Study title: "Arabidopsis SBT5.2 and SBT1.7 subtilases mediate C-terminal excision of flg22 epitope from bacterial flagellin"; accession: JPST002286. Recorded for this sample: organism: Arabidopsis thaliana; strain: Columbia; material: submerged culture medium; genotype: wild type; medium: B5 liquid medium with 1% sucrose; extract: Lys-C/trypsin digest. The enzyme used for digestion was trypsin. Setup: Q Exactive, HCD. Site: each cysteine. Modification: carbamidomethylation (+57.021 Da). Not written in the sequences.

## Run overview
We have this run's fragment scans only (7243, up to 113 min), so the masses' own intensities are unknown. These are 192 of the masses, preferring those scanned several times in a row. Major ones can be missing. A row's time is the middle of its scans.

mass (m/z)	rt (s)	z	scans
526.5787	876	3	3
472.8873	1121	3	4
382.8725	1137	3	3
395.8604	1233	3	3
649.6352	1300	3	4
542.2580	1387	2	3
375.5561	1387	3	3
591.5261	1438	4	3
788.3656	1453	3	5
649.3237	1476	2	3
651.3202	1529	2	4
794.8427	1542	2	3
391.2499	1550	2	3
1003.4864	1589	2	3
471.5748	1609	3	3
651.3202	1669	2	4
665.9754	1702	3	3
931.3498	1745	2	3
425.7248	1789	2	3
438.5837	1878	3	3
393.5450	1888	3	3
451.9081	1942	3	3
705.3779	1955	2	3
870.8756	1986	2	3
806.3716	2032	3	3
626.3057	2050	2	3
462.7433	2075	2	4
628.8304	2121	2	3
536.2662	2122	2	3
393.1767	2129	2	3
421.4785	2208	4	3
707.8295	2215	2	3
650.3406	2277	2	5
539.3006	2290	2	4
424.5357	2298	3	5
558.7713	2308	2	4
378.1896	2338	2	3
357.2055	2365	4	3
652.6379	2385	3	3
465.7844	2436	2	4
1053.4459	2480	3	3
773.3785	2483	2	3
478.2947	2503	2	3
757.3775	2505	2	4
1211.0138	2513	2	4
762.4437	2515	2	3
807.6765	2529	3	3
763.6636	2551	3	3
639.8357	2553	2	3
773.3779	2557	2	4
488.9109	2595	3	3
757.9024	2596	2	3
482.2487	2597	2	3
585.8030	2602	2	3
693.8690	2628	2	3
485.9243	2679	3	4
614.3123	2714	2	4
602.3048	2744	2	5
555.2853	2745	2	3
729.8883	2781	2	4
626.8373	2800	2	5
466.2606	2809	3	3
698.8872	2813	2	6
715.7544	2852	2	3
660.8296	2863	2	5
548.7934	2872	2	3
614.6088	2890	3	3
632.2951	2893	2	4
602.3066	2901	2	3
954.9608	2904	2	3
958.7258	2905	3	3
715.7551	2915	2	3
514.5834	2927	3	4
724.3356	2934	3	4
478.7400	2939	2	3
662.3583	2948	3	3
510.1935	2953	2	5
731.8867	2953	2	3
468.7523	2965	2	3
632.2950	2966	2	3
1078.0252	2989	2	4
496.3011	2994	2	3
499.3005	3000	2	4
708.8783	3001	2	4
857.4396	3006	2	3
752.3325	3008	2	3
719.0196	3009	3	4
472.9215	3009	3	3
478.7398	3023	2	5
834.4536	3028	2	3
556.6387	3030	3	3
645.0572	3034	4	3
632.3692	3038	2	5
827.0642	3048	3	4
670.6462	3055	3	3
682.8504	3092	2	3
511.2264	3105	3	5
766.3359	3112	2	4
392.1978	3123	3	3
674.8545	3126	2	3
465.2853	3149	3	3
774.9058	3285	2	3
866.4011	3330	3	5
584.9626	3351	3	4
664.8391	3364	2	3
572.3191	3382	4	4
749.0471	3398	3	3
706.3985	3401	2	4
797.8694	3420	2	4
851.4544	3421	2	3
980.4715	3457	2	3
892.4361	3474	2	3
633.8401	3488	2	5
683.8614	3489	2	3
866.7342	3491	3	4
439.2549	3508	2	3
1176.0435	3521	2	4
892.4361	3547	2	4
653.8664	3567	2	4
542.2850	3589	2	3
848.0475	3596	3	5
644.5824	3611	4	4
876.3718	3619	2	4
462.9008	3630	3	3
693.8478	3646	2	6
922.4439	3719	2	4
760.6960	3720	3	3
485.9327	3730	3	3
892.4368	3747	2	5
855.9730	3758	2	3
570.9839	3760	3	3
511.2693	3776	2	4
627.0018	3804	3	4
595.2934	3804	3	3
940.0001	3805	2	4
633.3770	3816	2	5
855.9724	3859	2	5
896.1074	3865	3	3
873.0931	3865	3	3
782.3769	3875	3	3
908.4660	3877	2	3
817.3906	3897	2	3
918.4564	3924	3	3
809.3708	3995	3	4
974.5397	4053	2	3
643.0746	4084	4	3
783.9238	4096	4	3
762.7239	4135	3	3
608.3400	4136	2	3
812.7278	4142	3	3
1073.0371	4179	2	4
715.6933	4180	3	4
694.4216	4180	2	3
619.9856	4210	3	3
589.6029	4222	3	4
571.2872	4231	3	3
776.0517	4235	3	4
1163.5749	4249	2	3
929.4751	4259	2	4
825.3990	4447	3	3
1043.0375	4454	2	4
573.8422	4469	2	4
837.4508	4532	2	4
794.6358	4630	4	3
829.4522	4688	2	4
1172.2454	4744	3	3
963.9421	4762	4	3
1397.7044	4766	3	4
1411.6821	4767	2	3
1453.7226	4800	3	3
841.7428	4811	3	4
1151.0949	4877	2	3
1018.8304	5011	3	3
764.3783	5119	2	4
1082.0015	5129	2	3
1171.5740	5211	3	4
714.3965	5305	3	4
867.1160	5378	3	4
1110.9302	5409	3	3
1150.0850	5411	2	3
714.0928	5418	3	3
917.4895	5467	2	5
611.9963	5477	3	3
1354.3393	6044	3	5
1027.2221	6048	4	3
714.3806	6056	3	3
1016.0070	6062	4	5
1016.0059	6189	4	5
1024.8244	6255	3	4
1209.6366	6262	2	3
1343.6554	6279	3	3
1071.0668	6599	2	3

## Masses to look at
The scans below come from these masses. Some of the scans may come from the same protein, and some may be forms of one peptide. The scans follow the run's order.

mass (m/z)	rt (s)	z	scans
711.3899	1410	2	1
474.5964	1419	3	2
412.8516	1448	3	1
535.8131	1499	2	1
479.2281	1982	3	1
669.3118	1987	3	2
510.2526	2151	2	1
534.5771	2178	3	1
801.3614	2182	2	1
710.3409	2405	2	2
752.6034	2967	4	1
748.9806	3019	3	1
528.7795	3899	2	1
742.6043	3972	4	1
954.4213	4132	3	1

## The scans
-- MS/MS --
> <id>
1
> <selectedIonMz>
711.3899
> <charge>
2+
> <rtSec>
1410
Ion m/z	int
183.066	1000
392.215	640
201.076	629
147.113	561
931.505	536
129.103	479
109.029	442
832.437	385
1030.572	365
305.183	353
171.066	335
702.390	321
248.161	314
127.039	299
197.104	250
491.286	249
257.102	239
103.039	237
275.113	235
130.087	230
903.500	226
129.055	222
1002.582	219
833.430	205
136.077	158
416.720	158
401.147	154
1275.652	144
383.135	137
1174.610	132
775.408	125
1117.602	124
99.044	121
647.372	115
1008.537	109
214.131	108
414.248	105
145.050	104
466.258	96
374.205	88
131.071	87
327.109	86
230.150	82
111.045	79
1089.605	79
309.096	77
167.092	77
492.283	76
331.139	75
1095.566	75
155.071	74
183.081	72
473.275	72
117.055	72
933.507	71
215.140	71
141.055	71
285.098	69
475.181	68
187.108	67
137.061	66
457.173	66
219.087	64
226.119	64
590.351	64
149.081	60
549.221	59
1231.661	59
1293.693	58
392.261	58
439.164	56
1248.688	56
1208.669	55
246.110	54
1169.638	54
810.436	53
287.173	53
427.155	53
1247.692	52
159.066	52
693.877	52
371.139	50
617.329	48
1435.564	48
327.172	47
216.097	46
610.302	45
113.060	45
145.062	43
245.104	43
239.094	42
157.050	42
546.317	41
Proposed sequence: GRISPTYGVVSGTK - 99%
From: Jacalin-related lectin 9 (JAL9, F4IB95, Arabidopsis thaliana)
Peak assignments:
129.103 y1-H2O
130.087 y1-NH3
136.077 immonium Y
145.062 internal SG
147.113 y1
187.108 internal VS
197.104 b2-NH3
214.131 b2
230.150 y2-H2O
246.110 internal SGT
248.161 y2
287.173 y3-H2O
305.183 y3
374.205 y4-H2O
392.215 y4
414.248 b4
416.720 b8^2
466.258 b9^2
473.275 y5-H2O
491.286 y5
590.351 y6
617.329 internal PTYGVV
647.372 y7
702.390 p-H2O^2
775.408 b7
810.436 y8
832.437 b8
931.505 b9
1002.582 a10
1008.537 y10
1030.572 b10
1089.605 a11
1095.566 y11
1117.602 b11
1174.610 b12
1208.669 y12
1275.652 b13

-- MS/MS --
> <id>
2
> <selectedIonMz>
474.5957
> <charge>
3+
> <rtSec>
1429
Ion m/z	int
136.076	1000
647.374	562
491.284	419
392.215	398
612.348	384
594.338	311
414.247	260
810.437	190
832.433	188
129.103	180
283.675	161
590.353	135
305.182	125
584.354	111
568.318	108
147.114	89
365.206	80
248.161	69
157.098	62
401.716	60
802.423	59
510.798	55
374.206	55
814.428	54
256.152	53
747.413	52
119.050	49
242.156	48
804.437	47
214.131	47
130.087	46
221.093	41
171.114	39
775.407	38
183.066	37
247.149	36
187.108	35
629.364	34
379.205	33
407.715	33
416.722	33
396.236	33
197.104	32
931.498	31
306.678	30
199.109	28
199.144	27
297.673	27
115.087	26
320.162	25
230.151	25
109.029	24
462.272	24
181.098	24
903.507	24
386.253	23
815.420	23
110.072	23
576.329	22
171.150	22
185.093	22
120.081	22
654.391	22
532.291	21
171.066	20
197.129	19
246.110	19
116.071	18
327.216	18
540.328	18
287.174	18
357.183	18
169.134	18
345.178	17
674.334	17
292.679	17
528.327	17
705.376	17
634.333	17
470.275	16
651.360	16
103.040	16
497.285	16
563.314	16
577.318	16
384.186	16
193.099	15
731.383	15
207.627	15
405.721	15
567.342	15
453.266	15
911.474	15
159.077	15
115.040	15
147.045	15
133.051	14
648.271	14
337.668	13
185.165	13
The same neutral mass as scan 1, in a different charge state and at about the same time. Shared peaks include scan 1's y1, y2, y3, y4, y5, y6, y7 and y8.
Proposed sequence: GRISPTYGVVSGTK - 99%
From: Jacalin-related lectin 9 (JAL9, F4IB95, Arabidopsis thaliana)
Peak assignments:
116.071 y2-NH3^2
129.103 y1-H2O
130.087 y1-NH3
136.076 immonium Y
147.114 y1
157.098 internal GV
159.077 internal GT
171.114 internal PT-CO
171.150 internal VV-CO
181.098 internal PT-H2O
185.093 internal SP
187.108 internal VS
193.099 internal YG-CO
197.104 b2-NH3
199.109 internal PT
199.144 internal VV
207.627 b4^2
214.131 b2
221.093 internal YG
230.151 y2-H2O
246.110 internal SGT
247.149 b5-H2O^2
248.161 y2
256.152 b5^2
287.174 y3-H2O
297.673 b6-H2O^2
305.182 y3
306.678 b6^2
320.162 internal YGV
327.216 b3
345.178 internal VSGT
374.206 y4-H2O
379.205 b7-H2O^2
386.253 a4
392.215 y4
396.236 b4-H2O
405.721 y8^2
407.715 b8-H2O^2
414.247 b4
416.722 b8^2
491.284 y5
584.354 a6
590.353 y6
594.338 b6-H2O
612.348 b6
629.364 y7-H2O
647.374 y7
747.413 a7
775.407 b7
804.437 a8
810.437 y8
814.428 b8-H2O
832.433 b8
903.507 a9
931.498 b9

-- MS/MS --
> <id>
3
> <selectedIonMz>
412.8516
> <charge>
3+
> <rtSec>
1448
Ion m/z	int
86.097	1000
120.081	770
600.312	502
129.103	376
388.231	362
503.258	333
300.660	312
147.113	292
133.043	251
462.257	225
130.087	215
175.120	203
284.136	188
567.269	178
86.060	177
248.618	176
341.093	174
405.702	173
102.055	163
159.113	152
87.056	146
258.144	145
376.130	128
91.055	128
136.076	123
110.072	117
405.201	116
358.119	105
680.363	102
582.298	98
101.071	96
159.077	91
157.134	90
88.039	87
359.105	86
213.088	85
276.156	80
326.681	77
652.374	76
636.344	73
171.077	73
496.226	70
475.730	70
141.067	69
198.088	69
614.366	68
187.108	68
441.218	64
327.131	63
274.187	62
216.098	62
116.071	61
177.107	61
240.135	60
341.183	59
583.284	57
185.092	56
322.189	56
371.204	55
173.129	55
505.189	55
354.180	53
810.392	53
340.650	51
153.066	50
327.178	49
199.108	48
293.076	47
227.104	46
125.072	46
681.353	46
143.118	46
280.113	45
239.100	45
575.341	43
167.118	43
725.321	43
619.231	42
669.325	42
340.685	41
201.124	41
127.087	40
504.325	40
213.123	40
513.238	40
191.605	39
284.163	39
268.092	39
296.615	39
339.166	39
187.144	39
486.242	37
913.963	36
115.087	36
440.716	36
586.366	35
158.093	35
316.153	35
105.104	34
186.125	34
Proposed sequence: QSCFNPDNVR - 99%
From: PLASMODESMATA CALLOSE-BINDING PROTEIN 1 (PDCB1, Q9FNQ2, Arabidopsis thaliana)
Peak assignments:
87.056 immonium N
88.039 immonium D
101.071 a1
120.081 immonium F
133.043 immonium C(cam)
158.093 y1-NH3
175.120 y1
198.088 b2-H2O
216.098 b2
274.187 y2
300.660 y5^2
327.131 internal NPD
358.119 b3-H2O
359.105 b3-NH3
371.204 y3-NH3
376.130 b3
388.231 y3
503.258 y4
505.189 b4-H2O
582.298 y5-H2O
583.284 y5-NH3
600.312 y5
619.231 b5-H2O

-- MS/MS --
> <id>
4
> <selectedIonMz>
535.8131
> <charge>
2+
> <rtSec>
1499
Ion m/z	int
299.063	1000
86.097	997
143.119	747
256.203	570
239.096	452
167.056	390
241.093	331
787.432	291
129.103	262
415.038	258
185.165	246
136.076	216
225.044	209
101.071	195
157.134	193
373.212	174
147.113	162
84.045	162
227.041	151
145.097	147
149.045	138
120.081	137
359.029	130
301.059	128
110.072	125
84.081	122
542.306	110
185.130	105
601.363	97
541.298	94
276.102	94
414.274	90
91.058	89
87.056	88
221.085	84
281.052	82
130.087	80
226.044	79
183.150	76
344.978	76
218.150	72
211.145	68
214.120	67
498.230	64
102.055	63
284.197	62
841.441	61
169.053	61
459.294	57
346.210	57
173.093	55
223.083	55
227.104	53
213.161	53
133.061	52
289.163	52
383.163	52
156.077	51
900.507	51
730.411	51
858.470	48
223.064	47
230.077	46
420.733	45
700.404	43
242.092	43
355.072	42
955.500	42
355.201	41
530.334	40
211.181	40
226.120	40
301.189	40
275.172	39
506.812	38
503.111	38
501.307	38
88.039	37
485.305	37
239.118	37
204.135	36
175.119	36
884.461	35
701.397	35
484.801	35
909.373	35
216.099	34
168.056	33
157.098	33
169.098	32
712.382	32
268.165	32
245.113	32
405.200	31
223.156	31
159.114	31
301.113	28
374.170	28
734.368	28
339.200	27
Proposed sequence: LVQEAALAGAK - 99%
From: Deaminated glutathione amidase, chloroplastic/cytosolic (NLP2, Q94JV5, Arabidopsis thaliana)
Peak assignments:
84.045 immonium E-H2O
84.081 immonium K-NH3
86.097 immonium L/I
101.071 immonium Q
102.055 immonium E
129.103 y1-H2O
130.087 y1-NH3
147.113 y1
185.165 a2
213.161 b2
218.150 y2
275.172 y3
301.189 y7^2
346.210 y4
420.733 y9-H2O^2
459.294 y5
530.334 y6
541.298 b5
601.363 y7
730.411 y8
841.441 y9-NH3
858.470 y9

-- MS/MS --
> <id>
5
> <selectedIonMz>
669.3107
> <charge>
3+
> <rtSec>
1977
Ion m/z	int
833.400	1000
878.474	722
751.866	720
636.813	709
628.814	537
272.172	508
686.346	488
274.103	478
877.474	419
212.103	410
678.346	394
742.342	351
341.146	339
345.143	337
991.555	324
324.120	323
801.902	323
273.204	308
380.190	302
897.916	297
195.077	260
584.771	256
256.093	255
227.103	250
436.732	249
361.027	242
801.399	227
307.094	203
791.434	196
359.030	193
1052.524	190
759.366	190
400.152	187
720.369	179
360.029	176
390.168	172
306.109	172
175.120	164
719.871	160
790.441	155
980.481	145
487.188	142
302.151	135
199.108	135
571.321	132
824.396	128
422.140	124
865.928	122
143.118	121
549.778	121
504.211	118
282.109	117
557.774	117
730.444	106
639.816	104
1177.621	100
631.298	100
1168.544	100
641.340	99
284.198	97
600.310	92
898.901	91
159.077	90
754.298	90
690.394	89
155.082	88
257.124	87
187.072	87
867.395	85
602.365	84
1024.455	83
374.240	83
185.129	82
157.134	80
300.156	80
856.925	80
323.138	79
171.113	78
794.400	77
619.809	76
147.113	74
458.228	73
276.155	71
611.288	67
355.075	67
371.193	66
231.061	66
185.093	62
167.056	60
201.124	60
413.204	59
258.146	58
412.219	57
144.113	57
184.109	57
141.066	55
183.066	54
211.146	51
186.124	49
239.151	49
Proposed sequence: NPEYM(+15.99)VGTPEIPGNCRR - 99%
From: Prolyl 4-hydroxylase 2 (P4H2, F4JAU3, Arabidopsis thaliana)
Peak assignments:
175.120 y1
184.109 a2
195.077 b2-NH3
212.103 b2
258.146 internal VGT
323.138 b3-H2O
324.120 b3-NH3
341.146 b3
380.190 y6^2
390.168 internal PEY
436.732 y7^2
487.188 b4-NH3
504.211 b4
549.778 y9^2
600.310 y10^2
619.809 y11-H2O^2
628.814 y11^2
631.298 y16^3
678.346 y12^2
719.871 y13-CH4SO^2
720.369 y13-CH4SO^2 13C
742.342 y6-NH3
751.866 y13^2
759.366 y6
801.399 y14-CH4SO^2
801.902 y14-CH4SO^2 13C
824.396 y14-H2O^2
833.400 y14^2
897.916 y15^2

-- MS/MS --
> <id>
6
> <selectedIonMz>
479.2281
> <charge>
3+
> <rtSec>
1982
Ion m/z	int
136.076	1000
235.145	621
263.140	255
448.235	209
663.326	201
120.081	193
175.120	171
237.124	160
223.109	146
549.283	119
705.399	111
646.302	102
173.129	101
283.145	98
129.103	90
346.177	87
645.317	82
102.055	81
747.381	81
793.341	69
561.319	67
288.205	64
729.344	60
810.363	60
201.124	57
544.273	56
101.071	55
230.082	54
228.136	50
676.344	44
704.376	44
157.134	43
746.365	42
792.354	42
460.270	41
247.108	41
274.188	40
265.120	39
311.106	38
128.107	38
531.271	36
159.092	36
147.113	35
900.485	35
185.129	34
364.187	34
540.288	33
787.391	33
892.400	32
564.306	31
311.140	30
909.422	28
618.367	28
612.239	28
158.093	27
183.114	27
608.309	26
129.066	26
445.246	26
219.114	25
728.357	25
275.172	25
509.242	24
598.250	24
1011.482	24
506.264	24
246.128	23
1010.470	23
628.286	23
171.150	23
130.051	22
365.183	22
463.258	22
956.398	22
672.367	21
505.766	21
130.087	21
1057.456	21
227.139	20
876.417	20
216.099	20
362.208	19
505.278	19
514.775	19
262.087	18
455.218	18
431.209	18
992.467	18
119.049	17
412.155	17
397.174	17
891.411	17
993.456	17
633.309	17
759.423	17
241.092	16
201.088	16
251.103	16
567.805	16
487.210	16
Proposed sequence: VYVTYM(+15.99)NTCIR - 99%
From: Jacalin-related lectin 9 (JAL9, F4IB95, Arabidopsis thaliana)
Peak assignments:
136.076 immonium Y
158.093 y1-NH3
173.129 internal VT-CO
175.120 y1
183.114 internal VT-H2O
201.124 internal VT
216.099 internal NT
235.145 a2
237.124 internal TY-CO
247.108 internal TY-H2O
262.087 internal M(+15.99)N
263.140 b2
265.120 internal TY
288.205 y2
311.106 internal YM(+15.99)
346.177 internal YVT-H2O
362.208 b3
364.187 internal YVT
397.174 y6-NH3^2
412.155 internal TYM(+15.99)
431.209 y3-NH3
445.246 b4-H2O
448.235 y3
463.258 b4
531.271 y4-H2O
549.283 y4
608.309 b5-H2O
645.317 y5-H2O
646.302 y5-NH3
663.326 y5
746.365 y6-CH4SO
792.354 y6-H2O
793.341 y6-NH3
810.363 y6
909.422 y7-CH4SO
956.398 y7-NH3
1010.470 y8-CH4SO
1011.482 y8-CH4SO 13C
1057.456 y8-NH3
Likely interfering peptide: LASSQAEADTWVR [z=3] - b2 185.129, y2 274.188, y3 460.270, y4 561.319, y5 676.344, y6 747.381

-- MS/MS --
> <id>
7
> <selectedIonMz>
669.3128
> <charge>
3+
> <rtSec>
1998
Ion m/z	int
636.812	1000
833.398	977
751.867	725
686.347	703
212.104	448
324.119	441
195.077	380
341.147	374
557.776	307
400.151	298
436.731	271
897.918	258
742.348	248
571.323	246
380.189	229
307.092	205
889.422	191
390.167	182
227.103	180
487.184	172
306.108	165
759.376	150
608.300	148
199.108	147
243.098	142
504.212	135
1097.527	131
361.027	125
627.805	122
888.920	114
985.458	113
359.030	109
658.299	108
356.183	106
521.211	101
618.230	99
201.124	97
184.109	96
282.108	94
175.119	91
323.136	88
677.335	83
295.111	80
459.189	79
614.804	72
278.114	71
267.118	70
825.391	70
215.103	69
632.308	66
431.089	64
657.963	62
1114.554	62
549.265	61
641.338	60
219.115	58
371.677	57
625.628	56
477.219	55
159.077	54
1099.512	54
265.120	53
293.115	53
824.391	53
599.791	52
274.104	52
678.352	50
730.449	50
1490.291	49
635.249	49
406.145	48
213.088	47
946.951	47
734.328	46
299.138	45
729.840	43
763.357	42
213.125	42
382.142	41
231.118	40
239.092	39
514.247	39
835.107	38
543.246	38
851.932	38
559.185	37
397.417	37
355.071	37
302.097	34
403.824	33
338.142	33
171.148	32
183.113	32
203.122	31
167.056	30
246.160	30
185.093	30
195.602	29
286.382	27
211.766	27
The same precursor as scan 5 and at about the same time. A modification may sit on another residue here, which would move the fragments between the two sites. The peaks in common include scan 5's b4, y1, y6, y6^2, y7^2, y13^2, y14^2 and y15^2.
Proposed sequence: NPEYMVGTP(+15.99)EIPGNCRR - 99%
From: Prolyl 4-hydroxylase 2 (P4H2, F4JAU3, Arabidopsis thaliana)
Peak assignments:
159.077 internal GT
175.119 y1
184.109 a2
195.077 b2-NH3
199.108 internal PE-CO
203.122 internal MV-CO
212.104 b2
215.103 internal TP(+15.99)
227.103 internal PE
231.118 internal MV
243.098 internal P(+15.99)E
265.120 internal EY-CO
267.118 internal YM-CO
293.115 internal EY
295.111 internal YM
323.136 b3-H2O
324.119 b3-NH3
341.147 b3
356.183 internal P(+15.99)EI
371.677 y6-NH3^2
380.189 y6^2
390.167 internal PEY
436.731 y7^2
487.184 b4-NH3
504.212 b4
521.211 internal PEYM
549.265 y9-NH3^2
557.776 y9^2
599.791 y10-NH3^2
608.300 y10^2
618.230 b5-NH3
627.805 y11-H2O^2
635.249 b5
636.812 y11^2
677.335 y12-H2O^2
686.347 y12^2
734.328 b6
742.348 y6-NH3
751.867 y13^2
759.376 y6
824.391 y14-H2O^2
833.398 y14^2
888.920 y15-H2O^2
889.422 y15-H2O^2 13C
897.918 y15^2
1097.527 y9-NH3
1114.554 y9

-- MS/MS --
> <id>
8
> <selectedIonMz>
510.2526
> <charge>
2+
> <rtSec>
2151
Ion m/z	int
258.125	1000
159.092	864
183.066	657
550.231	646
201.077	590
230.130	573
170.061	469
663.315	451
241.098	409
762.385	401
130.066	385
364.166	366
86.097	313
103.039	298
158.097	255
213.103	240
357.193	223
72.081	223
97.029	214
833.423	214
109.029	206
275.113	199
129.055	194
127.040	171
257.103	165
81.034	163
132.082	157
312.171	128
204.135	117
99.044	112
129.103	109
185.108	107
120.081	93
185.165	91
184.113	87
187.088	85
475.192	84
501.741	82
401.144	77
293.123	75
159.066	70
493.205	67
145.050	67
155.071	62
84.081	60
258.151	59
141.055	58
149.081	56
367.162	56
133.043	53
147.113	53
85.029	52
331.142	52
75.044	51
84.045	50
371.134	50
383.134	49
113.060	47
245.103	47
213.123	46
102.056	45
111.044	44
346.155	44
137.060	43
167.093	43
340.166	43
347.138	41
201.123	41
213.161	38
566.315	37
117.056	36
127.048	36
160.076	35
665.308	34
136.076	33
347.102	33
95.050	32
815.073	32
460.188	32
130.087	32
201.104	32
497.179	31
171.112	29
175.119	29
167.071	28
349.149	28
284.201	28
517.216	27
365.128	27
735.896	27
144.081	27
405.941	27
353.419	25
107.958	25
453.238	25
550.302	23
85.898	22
Proposed sequence: WAVLGECGK - 99%
From: Prolyl 4-hydroxylase 2 (P4H2, F4JAU3, Arabidopsis thaliana)
Peak assignments:
72.081 immonium V
84.045 immonium E-H2O
84.081 immonium K-NH3
86.097 immonium L/I
102.056 immonium E
129.103 y1-H2O
130.087 y1-NH3
133.043 immonium C(cam)
147.113 y1
159.092 immonium W
171.112 internal AV
185.165 internal VL-CO
204.135 y2
213.161 internal VL
230.130 a2
258.125 b2
346.155 y3-H2O
347.102 internal GEC
347.138 y3-NH3
357.193 b3
364.166 y3
460.188 internal LGEC
493.205 y4
501.741 p-NH3^2
550.231 y5
663.315 y6
762.385 y7
833.423 y8

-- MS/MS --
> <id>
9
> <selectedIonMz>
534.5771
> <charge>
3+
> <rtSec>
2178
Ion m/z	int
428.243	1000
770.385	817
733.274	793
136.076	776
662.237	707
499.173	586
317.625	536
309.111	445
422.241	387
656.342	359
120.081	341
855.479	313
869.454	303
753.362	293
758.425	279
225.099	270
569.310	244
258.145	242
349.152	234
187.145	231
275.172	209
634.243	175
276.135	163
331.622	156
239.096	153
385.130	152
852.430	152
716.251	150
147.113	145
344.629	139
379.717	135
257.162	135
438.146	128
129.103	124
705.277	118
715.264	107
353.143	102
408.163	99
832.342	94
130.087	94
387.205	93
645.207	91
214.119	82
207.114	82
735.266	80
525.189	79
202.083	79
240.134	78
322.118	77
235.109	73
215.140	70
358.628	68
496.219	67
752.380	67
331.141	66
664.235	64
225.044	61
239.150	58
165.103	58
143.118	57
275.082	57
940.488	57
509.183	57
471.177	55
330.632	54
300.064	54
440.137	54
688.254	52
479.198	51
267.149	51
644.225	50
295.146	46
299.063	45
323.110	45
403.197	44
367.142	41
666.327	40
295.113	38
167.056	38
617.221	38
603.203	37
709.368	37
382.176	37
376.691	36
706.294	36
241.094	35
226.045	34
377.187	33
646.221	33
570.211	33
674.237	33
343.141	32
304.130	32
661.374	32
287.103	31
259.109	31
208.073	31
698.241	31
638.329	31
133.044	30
Proposed sequence: SHCNYAVNSFFQK - 99%
From: PLASMODESMATA CALLOSE-BINDING PROTEIN 1 (PDCB1, Q9FNQ2, Arabidopsis thaliana)
Peak assignments:
120.081 immonium F
129.103 y1-H2O
130.087 y1-NH3
133.044 immonium C(cam)
136.076 immonium Y
147.113 y1
202.083 internal NS
207.114 internal YA-CO
214.119 internal VN
225.099 b2
235.109 internal YA
257.162 y2-H2O
258.145 y2-NH3
267.149 internal FF-CO
275.082 internal CN
275.172 y2
276.135 internal FQ
295.146 internal FF
323.110 b5-NH3^2
331.622 b5^2
349.152 internal NYA
358.628 b6-NH3^2
367.142 b6^2
376.691 y6-H2O^2
377.187 y6-NH3^2
382.176 internal SFF
385.130 b3
408.163 b7-NH3^2
422.241 y3
438.146 internal CNY
471.177 a4
496.219 internal NSFF
499.173 b4
509.183 internal CNYA
569.310 y4
634.243 a5
638.329 y5-H2O
644.225 b5-H2O
645.207 b5-NH3
656.342 y5
662.237 b5
705.277 a6
715.264 b6-H2O
716.251 b6-NH3
733.274 b6
752.380 y6-H2O
753.362 y6-NH3
770.385 y6
832.342 b7
852.430 y7-NH3
869.454 y7
940.488 y8

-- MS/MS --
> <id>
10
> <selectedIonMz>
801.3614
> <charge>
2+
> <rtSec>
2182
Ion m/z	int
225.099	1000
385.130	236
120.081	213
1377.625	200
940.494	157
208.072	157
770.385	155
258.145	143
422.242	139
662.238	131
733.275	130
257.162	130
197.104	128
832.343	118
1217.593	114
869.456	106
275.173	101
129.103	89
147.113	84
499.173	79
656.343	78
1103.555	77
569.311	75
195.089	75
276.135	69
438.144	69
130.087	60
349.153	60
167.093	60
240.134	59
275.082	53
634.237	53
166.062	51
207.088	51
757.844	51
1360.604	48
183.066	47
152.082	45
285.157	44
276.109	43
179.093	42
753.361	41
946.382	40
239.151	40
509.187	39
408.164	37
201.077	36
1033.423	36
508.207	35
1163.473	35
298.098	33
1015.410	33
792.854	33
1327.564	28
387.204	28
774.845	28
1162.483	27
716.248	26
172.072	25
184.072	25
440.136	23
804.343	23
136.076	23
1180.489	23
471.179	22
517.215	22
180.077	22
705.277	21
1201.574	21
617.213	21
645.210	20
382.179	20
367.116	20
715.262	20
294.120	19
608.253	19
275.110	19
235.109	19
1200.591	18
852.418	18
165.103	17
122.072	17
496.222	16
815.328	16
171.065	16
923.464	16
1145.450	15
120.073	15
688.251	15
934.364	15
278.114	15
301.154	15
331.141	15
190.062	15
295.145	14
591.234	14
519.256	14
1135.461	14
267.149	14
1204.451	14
Same neutral mass as scan 9, in a different charge state and at about the same time. Shared peaks include that scan's y1, y2, y3, y4, y5, y6, y7 and y8.
Proposed sequence: SHCNYAVNSFFQK - 99%
From: PLASMODESMATA CALLOSE-BINDING PROTEIN 1 (PDCB1, Q9FNQ2, Arabidopsis thaliana)
Peak assignments:
120.081 immonium F
129.103 y1-H2O
130.087 y1-NH3
136.076 immonium Y
147.113 y1
197.104 a2
207.088 b2-H2O
225.099 b2
235.109 internal YA
257.162 y2-H2O
258.145 y2-NH3
267.149 internal FF-CO
275.082 internal CN
275.173 y2
276.135 internal FQ
278.114 internal NY
285.157 internal AVN
295.145 internal FF
298.098 internal HC
301.154 internal VNS
349.153 internal NYA
367.116 b3-H2O
382.179 internal SFF
385.130 b3
408.164 b7-NH3^2
422.242 y3
438.144 internal CNY
471.179 a4
496.222 internal NSFF
499.173 b4
508.207 b9-H2O^2
509.187 internal CNYA
517.215 b9^2
569.311 y4
645.210 b5-NH3
656.343 y5
662.238 b5
705.277 a6
715.262 b6-H2O
716.248 b6-NH3
733.275 b6
753.361 y6-NH3
757.844 y12^2
770.385 y6
792.854 p-NH3^2
804.343 a7
832.343 b7
869.456 y7
923.464 y8-NH3
940.494 y8
946.382 b8
1015.410 b9-H2O
1033.423 b9
1103.555 y9
1162.483 b10-H2O
1163.473 b10-NH3
1180.489 b10
1217.593 y10
1327.564 b11
1360.604 y11-NH3
1377.625 y11

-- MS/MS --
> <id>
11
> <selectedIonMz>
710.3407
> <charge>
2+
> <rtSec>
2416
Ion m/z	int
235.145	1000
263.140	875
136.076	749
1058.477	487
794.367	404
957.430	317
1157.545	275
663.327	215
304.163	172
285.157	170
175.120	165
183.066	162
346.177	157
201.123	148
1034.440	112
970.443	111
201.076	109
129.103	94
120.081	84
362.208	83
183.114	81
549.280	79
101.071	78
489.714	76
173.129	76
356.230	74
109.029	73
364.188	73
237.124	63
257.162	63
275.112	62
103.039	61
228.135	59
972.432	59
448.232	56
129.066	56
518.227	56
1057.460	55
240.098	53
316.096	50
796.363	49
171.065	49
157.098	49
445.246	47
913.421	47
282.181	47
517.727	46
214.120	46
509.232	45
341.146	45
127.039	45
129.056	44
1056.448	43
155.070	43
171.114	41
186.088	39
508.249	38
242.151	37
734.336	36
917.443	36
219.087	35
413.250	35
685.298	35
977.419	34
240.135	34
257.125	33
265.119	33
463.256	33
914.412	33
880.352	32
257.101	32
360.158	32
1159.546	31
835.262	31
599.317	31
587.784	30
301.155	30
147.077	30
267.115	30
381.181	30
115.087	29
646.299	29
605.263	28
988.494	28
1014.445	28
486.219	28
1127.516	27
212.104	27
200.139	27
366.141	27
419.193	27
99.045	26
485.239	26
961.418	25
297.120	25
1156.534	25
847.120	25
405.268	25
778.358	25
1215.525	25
Against scan 6, the neutral mass is about 16.00 Da lighter. The peaks in common include scan 6's b2, b3, b4, y1, y3, y4 and y5. Moved by the same mass: scan 6's y6 to 794.367.
Proposed sequence: VYVTYMNTCIR - 99%
From: Jacalin-related lectin 9 (JAL9, F4IB95, Arabidopsis thaliana)
Peak assignments:
136.076 immonium Y
173.129 internal VT-CO
175.120 y1
183.114 internal VT-H2O
201.123 internal VT
235.145 a2
237.124 internal TY-CO
263.140 b2
265.119 internal TY
346.177 internal YVT-H2O
362.208 b3
364.188 internal YVT
445.246 b4-H2O
448.232 y3
463.256 b4
549.280 y4
646.299 y5-NH3
663.327 y5
794.367 y6
957.430 y7
1058.477 y8
1157.545 y9

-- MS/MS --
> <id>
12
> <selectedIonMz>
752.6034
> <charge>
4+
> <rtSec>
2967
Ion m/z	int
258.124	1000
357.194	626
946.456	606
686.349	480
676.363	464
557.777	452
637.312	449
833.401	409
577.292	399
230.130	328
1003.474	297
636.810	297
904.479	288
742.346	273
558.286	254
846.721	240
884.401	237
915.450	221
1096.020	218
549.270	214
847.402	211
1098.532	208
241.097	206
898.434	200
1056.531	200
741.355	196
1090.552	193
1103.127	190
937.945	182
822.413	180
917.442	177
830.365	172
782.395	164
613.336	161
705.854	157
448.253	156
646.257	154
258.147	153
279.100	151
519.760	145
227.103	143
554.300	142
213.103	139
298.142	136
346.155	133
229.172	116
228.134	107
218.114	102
Proposed sequence: WAVLGECGKNPEYMVGTPEIP(+15.99)GNCRR selected as M+1 - 50% / WAVLGECGKNPEYMVGTP(+15.99)EIPGNCRR selected as M+1 - 35%
Localization is not certain.
From: Prolyl 4-hydroxylase 2 (P4H2, F4JAU3, Arabidopsis thaliana)
Peak assignments (best match):
227.103 internal PE
230.130 a2
258.124 b2
258.147 internal VGT
346.155 internal CGK
357.194 b3
549.270 b10-H2O^2
557.777 y9^2
636.810 y11^2
637.312 y11^2 13C
686.349 y12^2
833.401 y14^2
937.945 b17-H2O^2
946.456 y16^2
1003.474 y17^2
1096.020 y19^2

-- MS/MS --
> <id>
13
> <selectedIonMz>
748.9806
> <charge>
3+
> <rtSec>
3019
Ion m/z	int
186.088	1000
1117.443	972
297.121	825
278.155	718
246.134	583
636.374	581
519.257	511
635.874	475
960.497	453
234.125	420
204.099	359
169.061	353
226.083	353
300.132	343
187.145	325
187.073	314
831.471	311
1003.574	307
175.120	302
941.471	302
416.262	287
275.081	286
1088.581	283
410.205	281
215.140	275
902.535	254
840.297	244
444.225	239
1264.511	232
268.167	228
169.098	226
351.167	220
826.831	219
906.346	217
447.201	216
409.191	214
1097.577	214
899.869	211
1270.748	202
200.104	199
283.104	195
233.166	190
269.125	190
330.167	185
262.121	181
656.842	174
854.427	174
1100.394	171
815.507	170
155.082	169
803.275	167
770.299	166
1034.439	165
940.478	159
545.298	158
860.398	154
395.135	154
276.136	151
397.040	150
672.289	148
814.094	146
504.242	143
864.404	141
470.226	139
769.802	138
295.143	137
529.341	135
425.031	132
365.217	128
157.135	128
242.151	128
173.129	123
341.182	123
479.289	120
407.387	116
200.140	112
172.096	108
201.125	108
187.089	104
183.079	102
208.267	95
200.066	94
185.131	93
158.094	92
Proposed sequence: GQNFFICNFPNHCESDMK - 90%
From: Basic blue protein (ARPN, Q8LG89, Arabidopsis thaliana)
Peak assignments:
158.094 a2
169.061 b2-NH3
186.088 b2
278.155 y2
283.104 b3-NH3
300.132 b3
409.191 internal NFF
447.201 b4
769.802 y12^2
770.299 y12^2 13C
899.869 y14^2
906.346 y7
1117.443 y9
1264.511 y10

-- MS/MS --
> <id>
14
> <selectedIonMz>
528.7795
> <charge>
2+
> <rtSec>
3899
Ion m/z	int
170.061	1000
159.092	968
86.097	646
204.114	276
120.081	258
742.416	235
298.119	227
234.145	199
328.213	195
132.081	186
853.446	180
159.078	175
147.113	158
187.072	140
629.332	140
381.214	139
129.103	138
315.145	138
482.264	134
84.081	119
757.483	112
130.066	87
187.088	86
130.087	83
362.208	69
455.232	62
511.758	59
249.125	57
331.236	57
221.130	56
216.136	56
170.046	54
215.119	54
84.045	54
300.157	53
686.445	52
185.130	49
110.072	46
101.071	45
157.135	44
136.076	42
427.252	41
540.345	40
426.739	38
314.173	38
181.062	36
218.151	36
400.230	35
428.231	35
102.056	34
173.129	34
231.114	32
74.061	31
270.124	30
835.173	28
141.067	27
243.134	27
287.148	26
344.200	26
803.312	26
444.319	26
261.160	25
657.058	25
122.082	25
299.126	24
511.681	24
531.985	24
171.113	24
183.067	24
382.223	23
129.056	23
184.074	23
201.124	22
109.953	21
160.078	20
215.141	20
Proposed sequence: WQLFTFSK - 99%
From: Cysteine-rich receptor-like protein kinase 13 (CRK13, Q0PW40, Arabidopsis thaliana) (or a close relative)
Peak assignments:
74.061 immonium T
84.045 immonium Q-NH3
84.081 immonium K-NH3
86.097 immonium L/I
101.071 immonium Q
120.081 immonium F
129.103 y1-H2O
130.087 y1-NH3
147.113 y1
159.092 immonium W
216.136 y2-H2O
221.130 internal FT-CO
231.114 internal FT-H2O
234.145 y2
249.125 internal FT
261.160 internal LF
287.148 a2
298.119 b2-NH3
315.145 b2
344.200 internal LFT-H2O
362.208 internal LFT
381.214 y3
426.739 y7-H2O^2
428.231 b3
482.264 y4
629.332 y5
742.416 y6
853.446 y7-NH3

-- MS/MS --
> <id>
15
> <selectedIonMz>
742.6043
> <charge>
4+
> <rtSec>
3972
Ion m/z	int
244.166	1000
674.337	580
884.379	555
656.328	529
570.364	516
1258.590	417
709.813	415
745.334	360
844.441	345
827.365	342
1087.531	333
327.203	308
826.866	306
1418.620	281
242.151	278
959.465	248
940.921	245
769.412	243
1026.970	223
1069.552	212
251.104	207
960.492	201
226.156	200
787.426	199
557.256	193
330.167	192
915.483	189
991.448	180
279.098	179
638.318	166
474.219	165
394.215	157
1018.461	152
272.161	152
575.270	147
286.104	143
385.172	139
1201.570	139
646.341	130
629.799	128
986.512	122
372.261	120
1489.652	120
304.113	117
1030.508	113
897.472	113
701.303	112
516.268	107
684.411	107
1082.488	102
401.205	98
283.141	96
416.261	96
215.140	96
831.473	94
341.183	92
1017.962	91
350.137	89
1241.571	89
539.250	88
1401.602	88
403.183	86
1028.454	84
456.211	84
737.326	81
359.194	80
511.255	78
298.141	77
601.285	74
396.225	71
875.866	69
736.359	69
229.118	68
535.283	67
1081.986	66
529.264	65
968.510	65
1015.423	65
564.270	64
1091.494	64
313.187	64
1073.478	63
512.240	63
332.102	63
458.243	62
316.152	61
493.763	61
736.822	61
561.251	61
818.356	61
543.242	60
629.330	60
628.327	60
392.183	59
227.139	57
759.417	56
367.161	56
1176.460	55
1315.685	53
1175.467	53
Proposed sequence: TGLSDTVLQATLDYACGNGADCNPTKPK - 99%
From: PLASMODESMATA CALLOSE-BINDING PROTEIN 1 (PDCB1, Q9FNQ2, Arabidopsis thaliana)
Peak assignments:
215.140 internal TL
226.156 y2-H2O
227.139 y2-NH3
229.118 internal LD
242.151 internal LQ
244.166 y2
251.104 internal DY-CO
272.161 b3
279.098 internal DY
286.104 internal SDT-H2O
298.141 internal LSD-H2O
304.113 internal SDT
313.187 internal LQA
316.152 internal LSD
327.203 internal PTK
330.167 internal TLD
332.102 internal CGN
341.183 b4-H2O
350.137 internal DYA
359.194 b4
372.261 y3
392.183 internal LDY
401.205 internal ATLD
403.183 internal SDTV
456.211 b5-H2O
474.219 b5
557.256 b6-H2O
570.364 y5
575.270 b6
601.285 y11^2
629.799 y12^2
646.341 a7
656.328 b7-H2O
674.337 b7
684.411 y6
701.303 y13-NH3^2
709.813 y13^2
736.822 y14-NH3^2
737.326 y14-NH3^2 13C
745.334 y14^2
769.412 b8-H2O
787.426 b8
818.356 y15-NH3^2
826.866 y15^2
827.365 y15^2 13C
844.441 y7
875.866 y16-NH3^2
884.379 y16^2
897.472 b9-H2O
915.483 b9
940.921 y17^2
959.465 y8
968.510 b10-H2O
986.512 b10
991.448 y18^2
1017.962 y19-H2O^2
1018.461 y19-NH3^2
1026.970 y19^2
1030.508 y9
1069.552 b11-H2O
1081.986 y20-H2O^2
1082.488 y20-NH3^2
1087.531 y10
1201.570 y11
1241.571 y12-NH3
1258.590 y12
1315.685 b13
1401.602 y13-NH3
1418.620 y13
1489.652 y14

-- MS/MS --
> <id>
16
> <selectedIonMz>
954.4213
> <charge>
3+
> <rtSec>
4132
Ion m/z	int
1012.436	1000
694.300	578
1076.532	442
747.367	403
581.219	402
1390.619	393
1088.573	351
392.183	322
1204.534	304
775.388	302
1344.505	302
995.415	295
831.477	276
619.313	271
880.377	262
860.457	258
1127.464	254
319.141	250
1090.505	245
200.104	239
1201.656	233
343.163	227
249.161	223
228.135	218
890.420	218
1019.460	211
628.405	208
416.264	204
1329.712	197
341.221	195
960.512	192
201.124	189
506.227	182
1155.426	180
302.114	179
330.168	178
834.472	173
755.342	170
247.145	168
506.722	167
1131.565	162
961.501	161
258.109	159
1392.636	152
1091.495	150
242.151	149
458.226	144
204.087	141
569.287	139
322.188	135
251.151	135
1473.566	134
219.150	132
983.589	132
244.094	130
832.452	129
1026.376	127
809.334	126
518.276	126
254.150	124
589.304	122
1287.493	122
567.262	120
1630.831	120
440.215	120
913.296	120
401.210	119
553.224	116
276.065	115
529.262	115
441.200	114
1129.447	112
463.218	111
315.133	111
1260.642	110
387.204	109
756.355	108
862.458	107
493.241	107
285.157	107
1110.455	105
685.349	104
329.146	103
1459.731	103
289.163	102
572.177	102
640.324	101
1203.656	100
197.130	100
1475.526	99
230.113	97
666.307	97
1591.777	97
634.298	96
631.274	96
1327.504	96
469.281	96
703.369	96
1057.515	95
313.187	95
Proposed sequence: IYDAGVQITDIAQEGCDPCDAHIWN - 99%
From: Expansin-like A1 (EXLA1, Q9LZT4, Arabidopsis thaliana)
Peak assignments:
228.135 internal AGV
244.094 internal DAG
249.161 a2
285.157 internal GVQ
302.114 y2-NH3
313.187 internal IAQ
315.133 internal QEG
319.141 y2
322.188 internal AHI
329.146 internal AQE
330.168 internal ITD
341.221 internal VQI
343.163 internal DAGV
392.183 b3
458.226 internal QITD
463.218 b4
506.722 y8^2
569.287 y4
581.219 internal PCDAH
619.313 b6
640.324 y5
694.300 internal PCDAHI
747.367 b7
860.457 b8
961.501 b9
995.415 y8-NH3
1012.436 y8
1076.532 b10
1127.464 y9
1260.642 b12
1287.493 y10
1344.505 y11
1473.566 y12

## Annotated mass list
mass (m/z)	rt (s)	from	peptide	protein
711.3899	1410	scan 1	GRISPTYGVVSGTK	JAL9
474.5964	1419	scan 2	GRISPTYGVVSGTK	JAL9
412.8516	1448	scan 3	QSCFNPDNVR	PDCB1
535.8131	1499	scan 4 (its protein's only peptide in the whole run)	LVQEAALAGAK	NLP2 (rests on one peptide)
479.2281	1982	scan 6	VYVTYM(+15.99)NTCIR	JAL9
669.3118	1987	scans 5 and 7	NPEYMVGTP(+15.99)EIPGNCRR	P4H2
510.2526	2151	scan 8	WAVLGECGK	P4H2
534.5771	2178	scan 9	SHCNYAVNSFFQK	PDCB1
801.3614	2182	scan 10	SHCNYAVNSFFQK	PDCB1
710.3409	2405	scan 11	VYVTYMNTCIR	JAL9
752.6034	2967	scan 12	WAVLGECGKNPEYMVGTPEIP(+15.99)GNCRR selected as M+1 (site uncertain)	P4H2
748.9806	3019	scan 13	GQNFFICNFPNHCESDMK	ARPN
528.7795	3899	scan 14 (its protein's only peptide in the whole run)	WQLFTFSK	CRK13 (or a close relative) (rests on one peptide)
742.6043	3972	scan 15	TGLSDTVLQATLDYACGNGADCNPTKPK	PDCB1
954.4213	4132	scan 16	IYDAGVQITDIAQEGCDPCDAHIWN	EXLA1

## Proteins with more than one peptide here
- Scans 1, 2, 6 and 11: 2 peptides of Jacalin-related lectin 9 (JAL9, F4IB95, Arabidopsis thaliana). These scans cover residues 194-204 and 270-283 of its 314 residues.
- Scans 3, 9, 10 and 15: 3 peptides of PLASMODESMATA CALLOSE-BINDING PROTEIN 1 (PDCB1, Q9FNQ2, Arabidopsis thaliana). These scans cover residues 26-76 of its 201 residues.
- Scans 5, 7, 8 and 12: 3 peptides of Prolyl 4-hydroxylase 2 (P4H2, F4JAU3, Arabidopsis thaliana). These scans cover residues 269-294 of its 299 residues.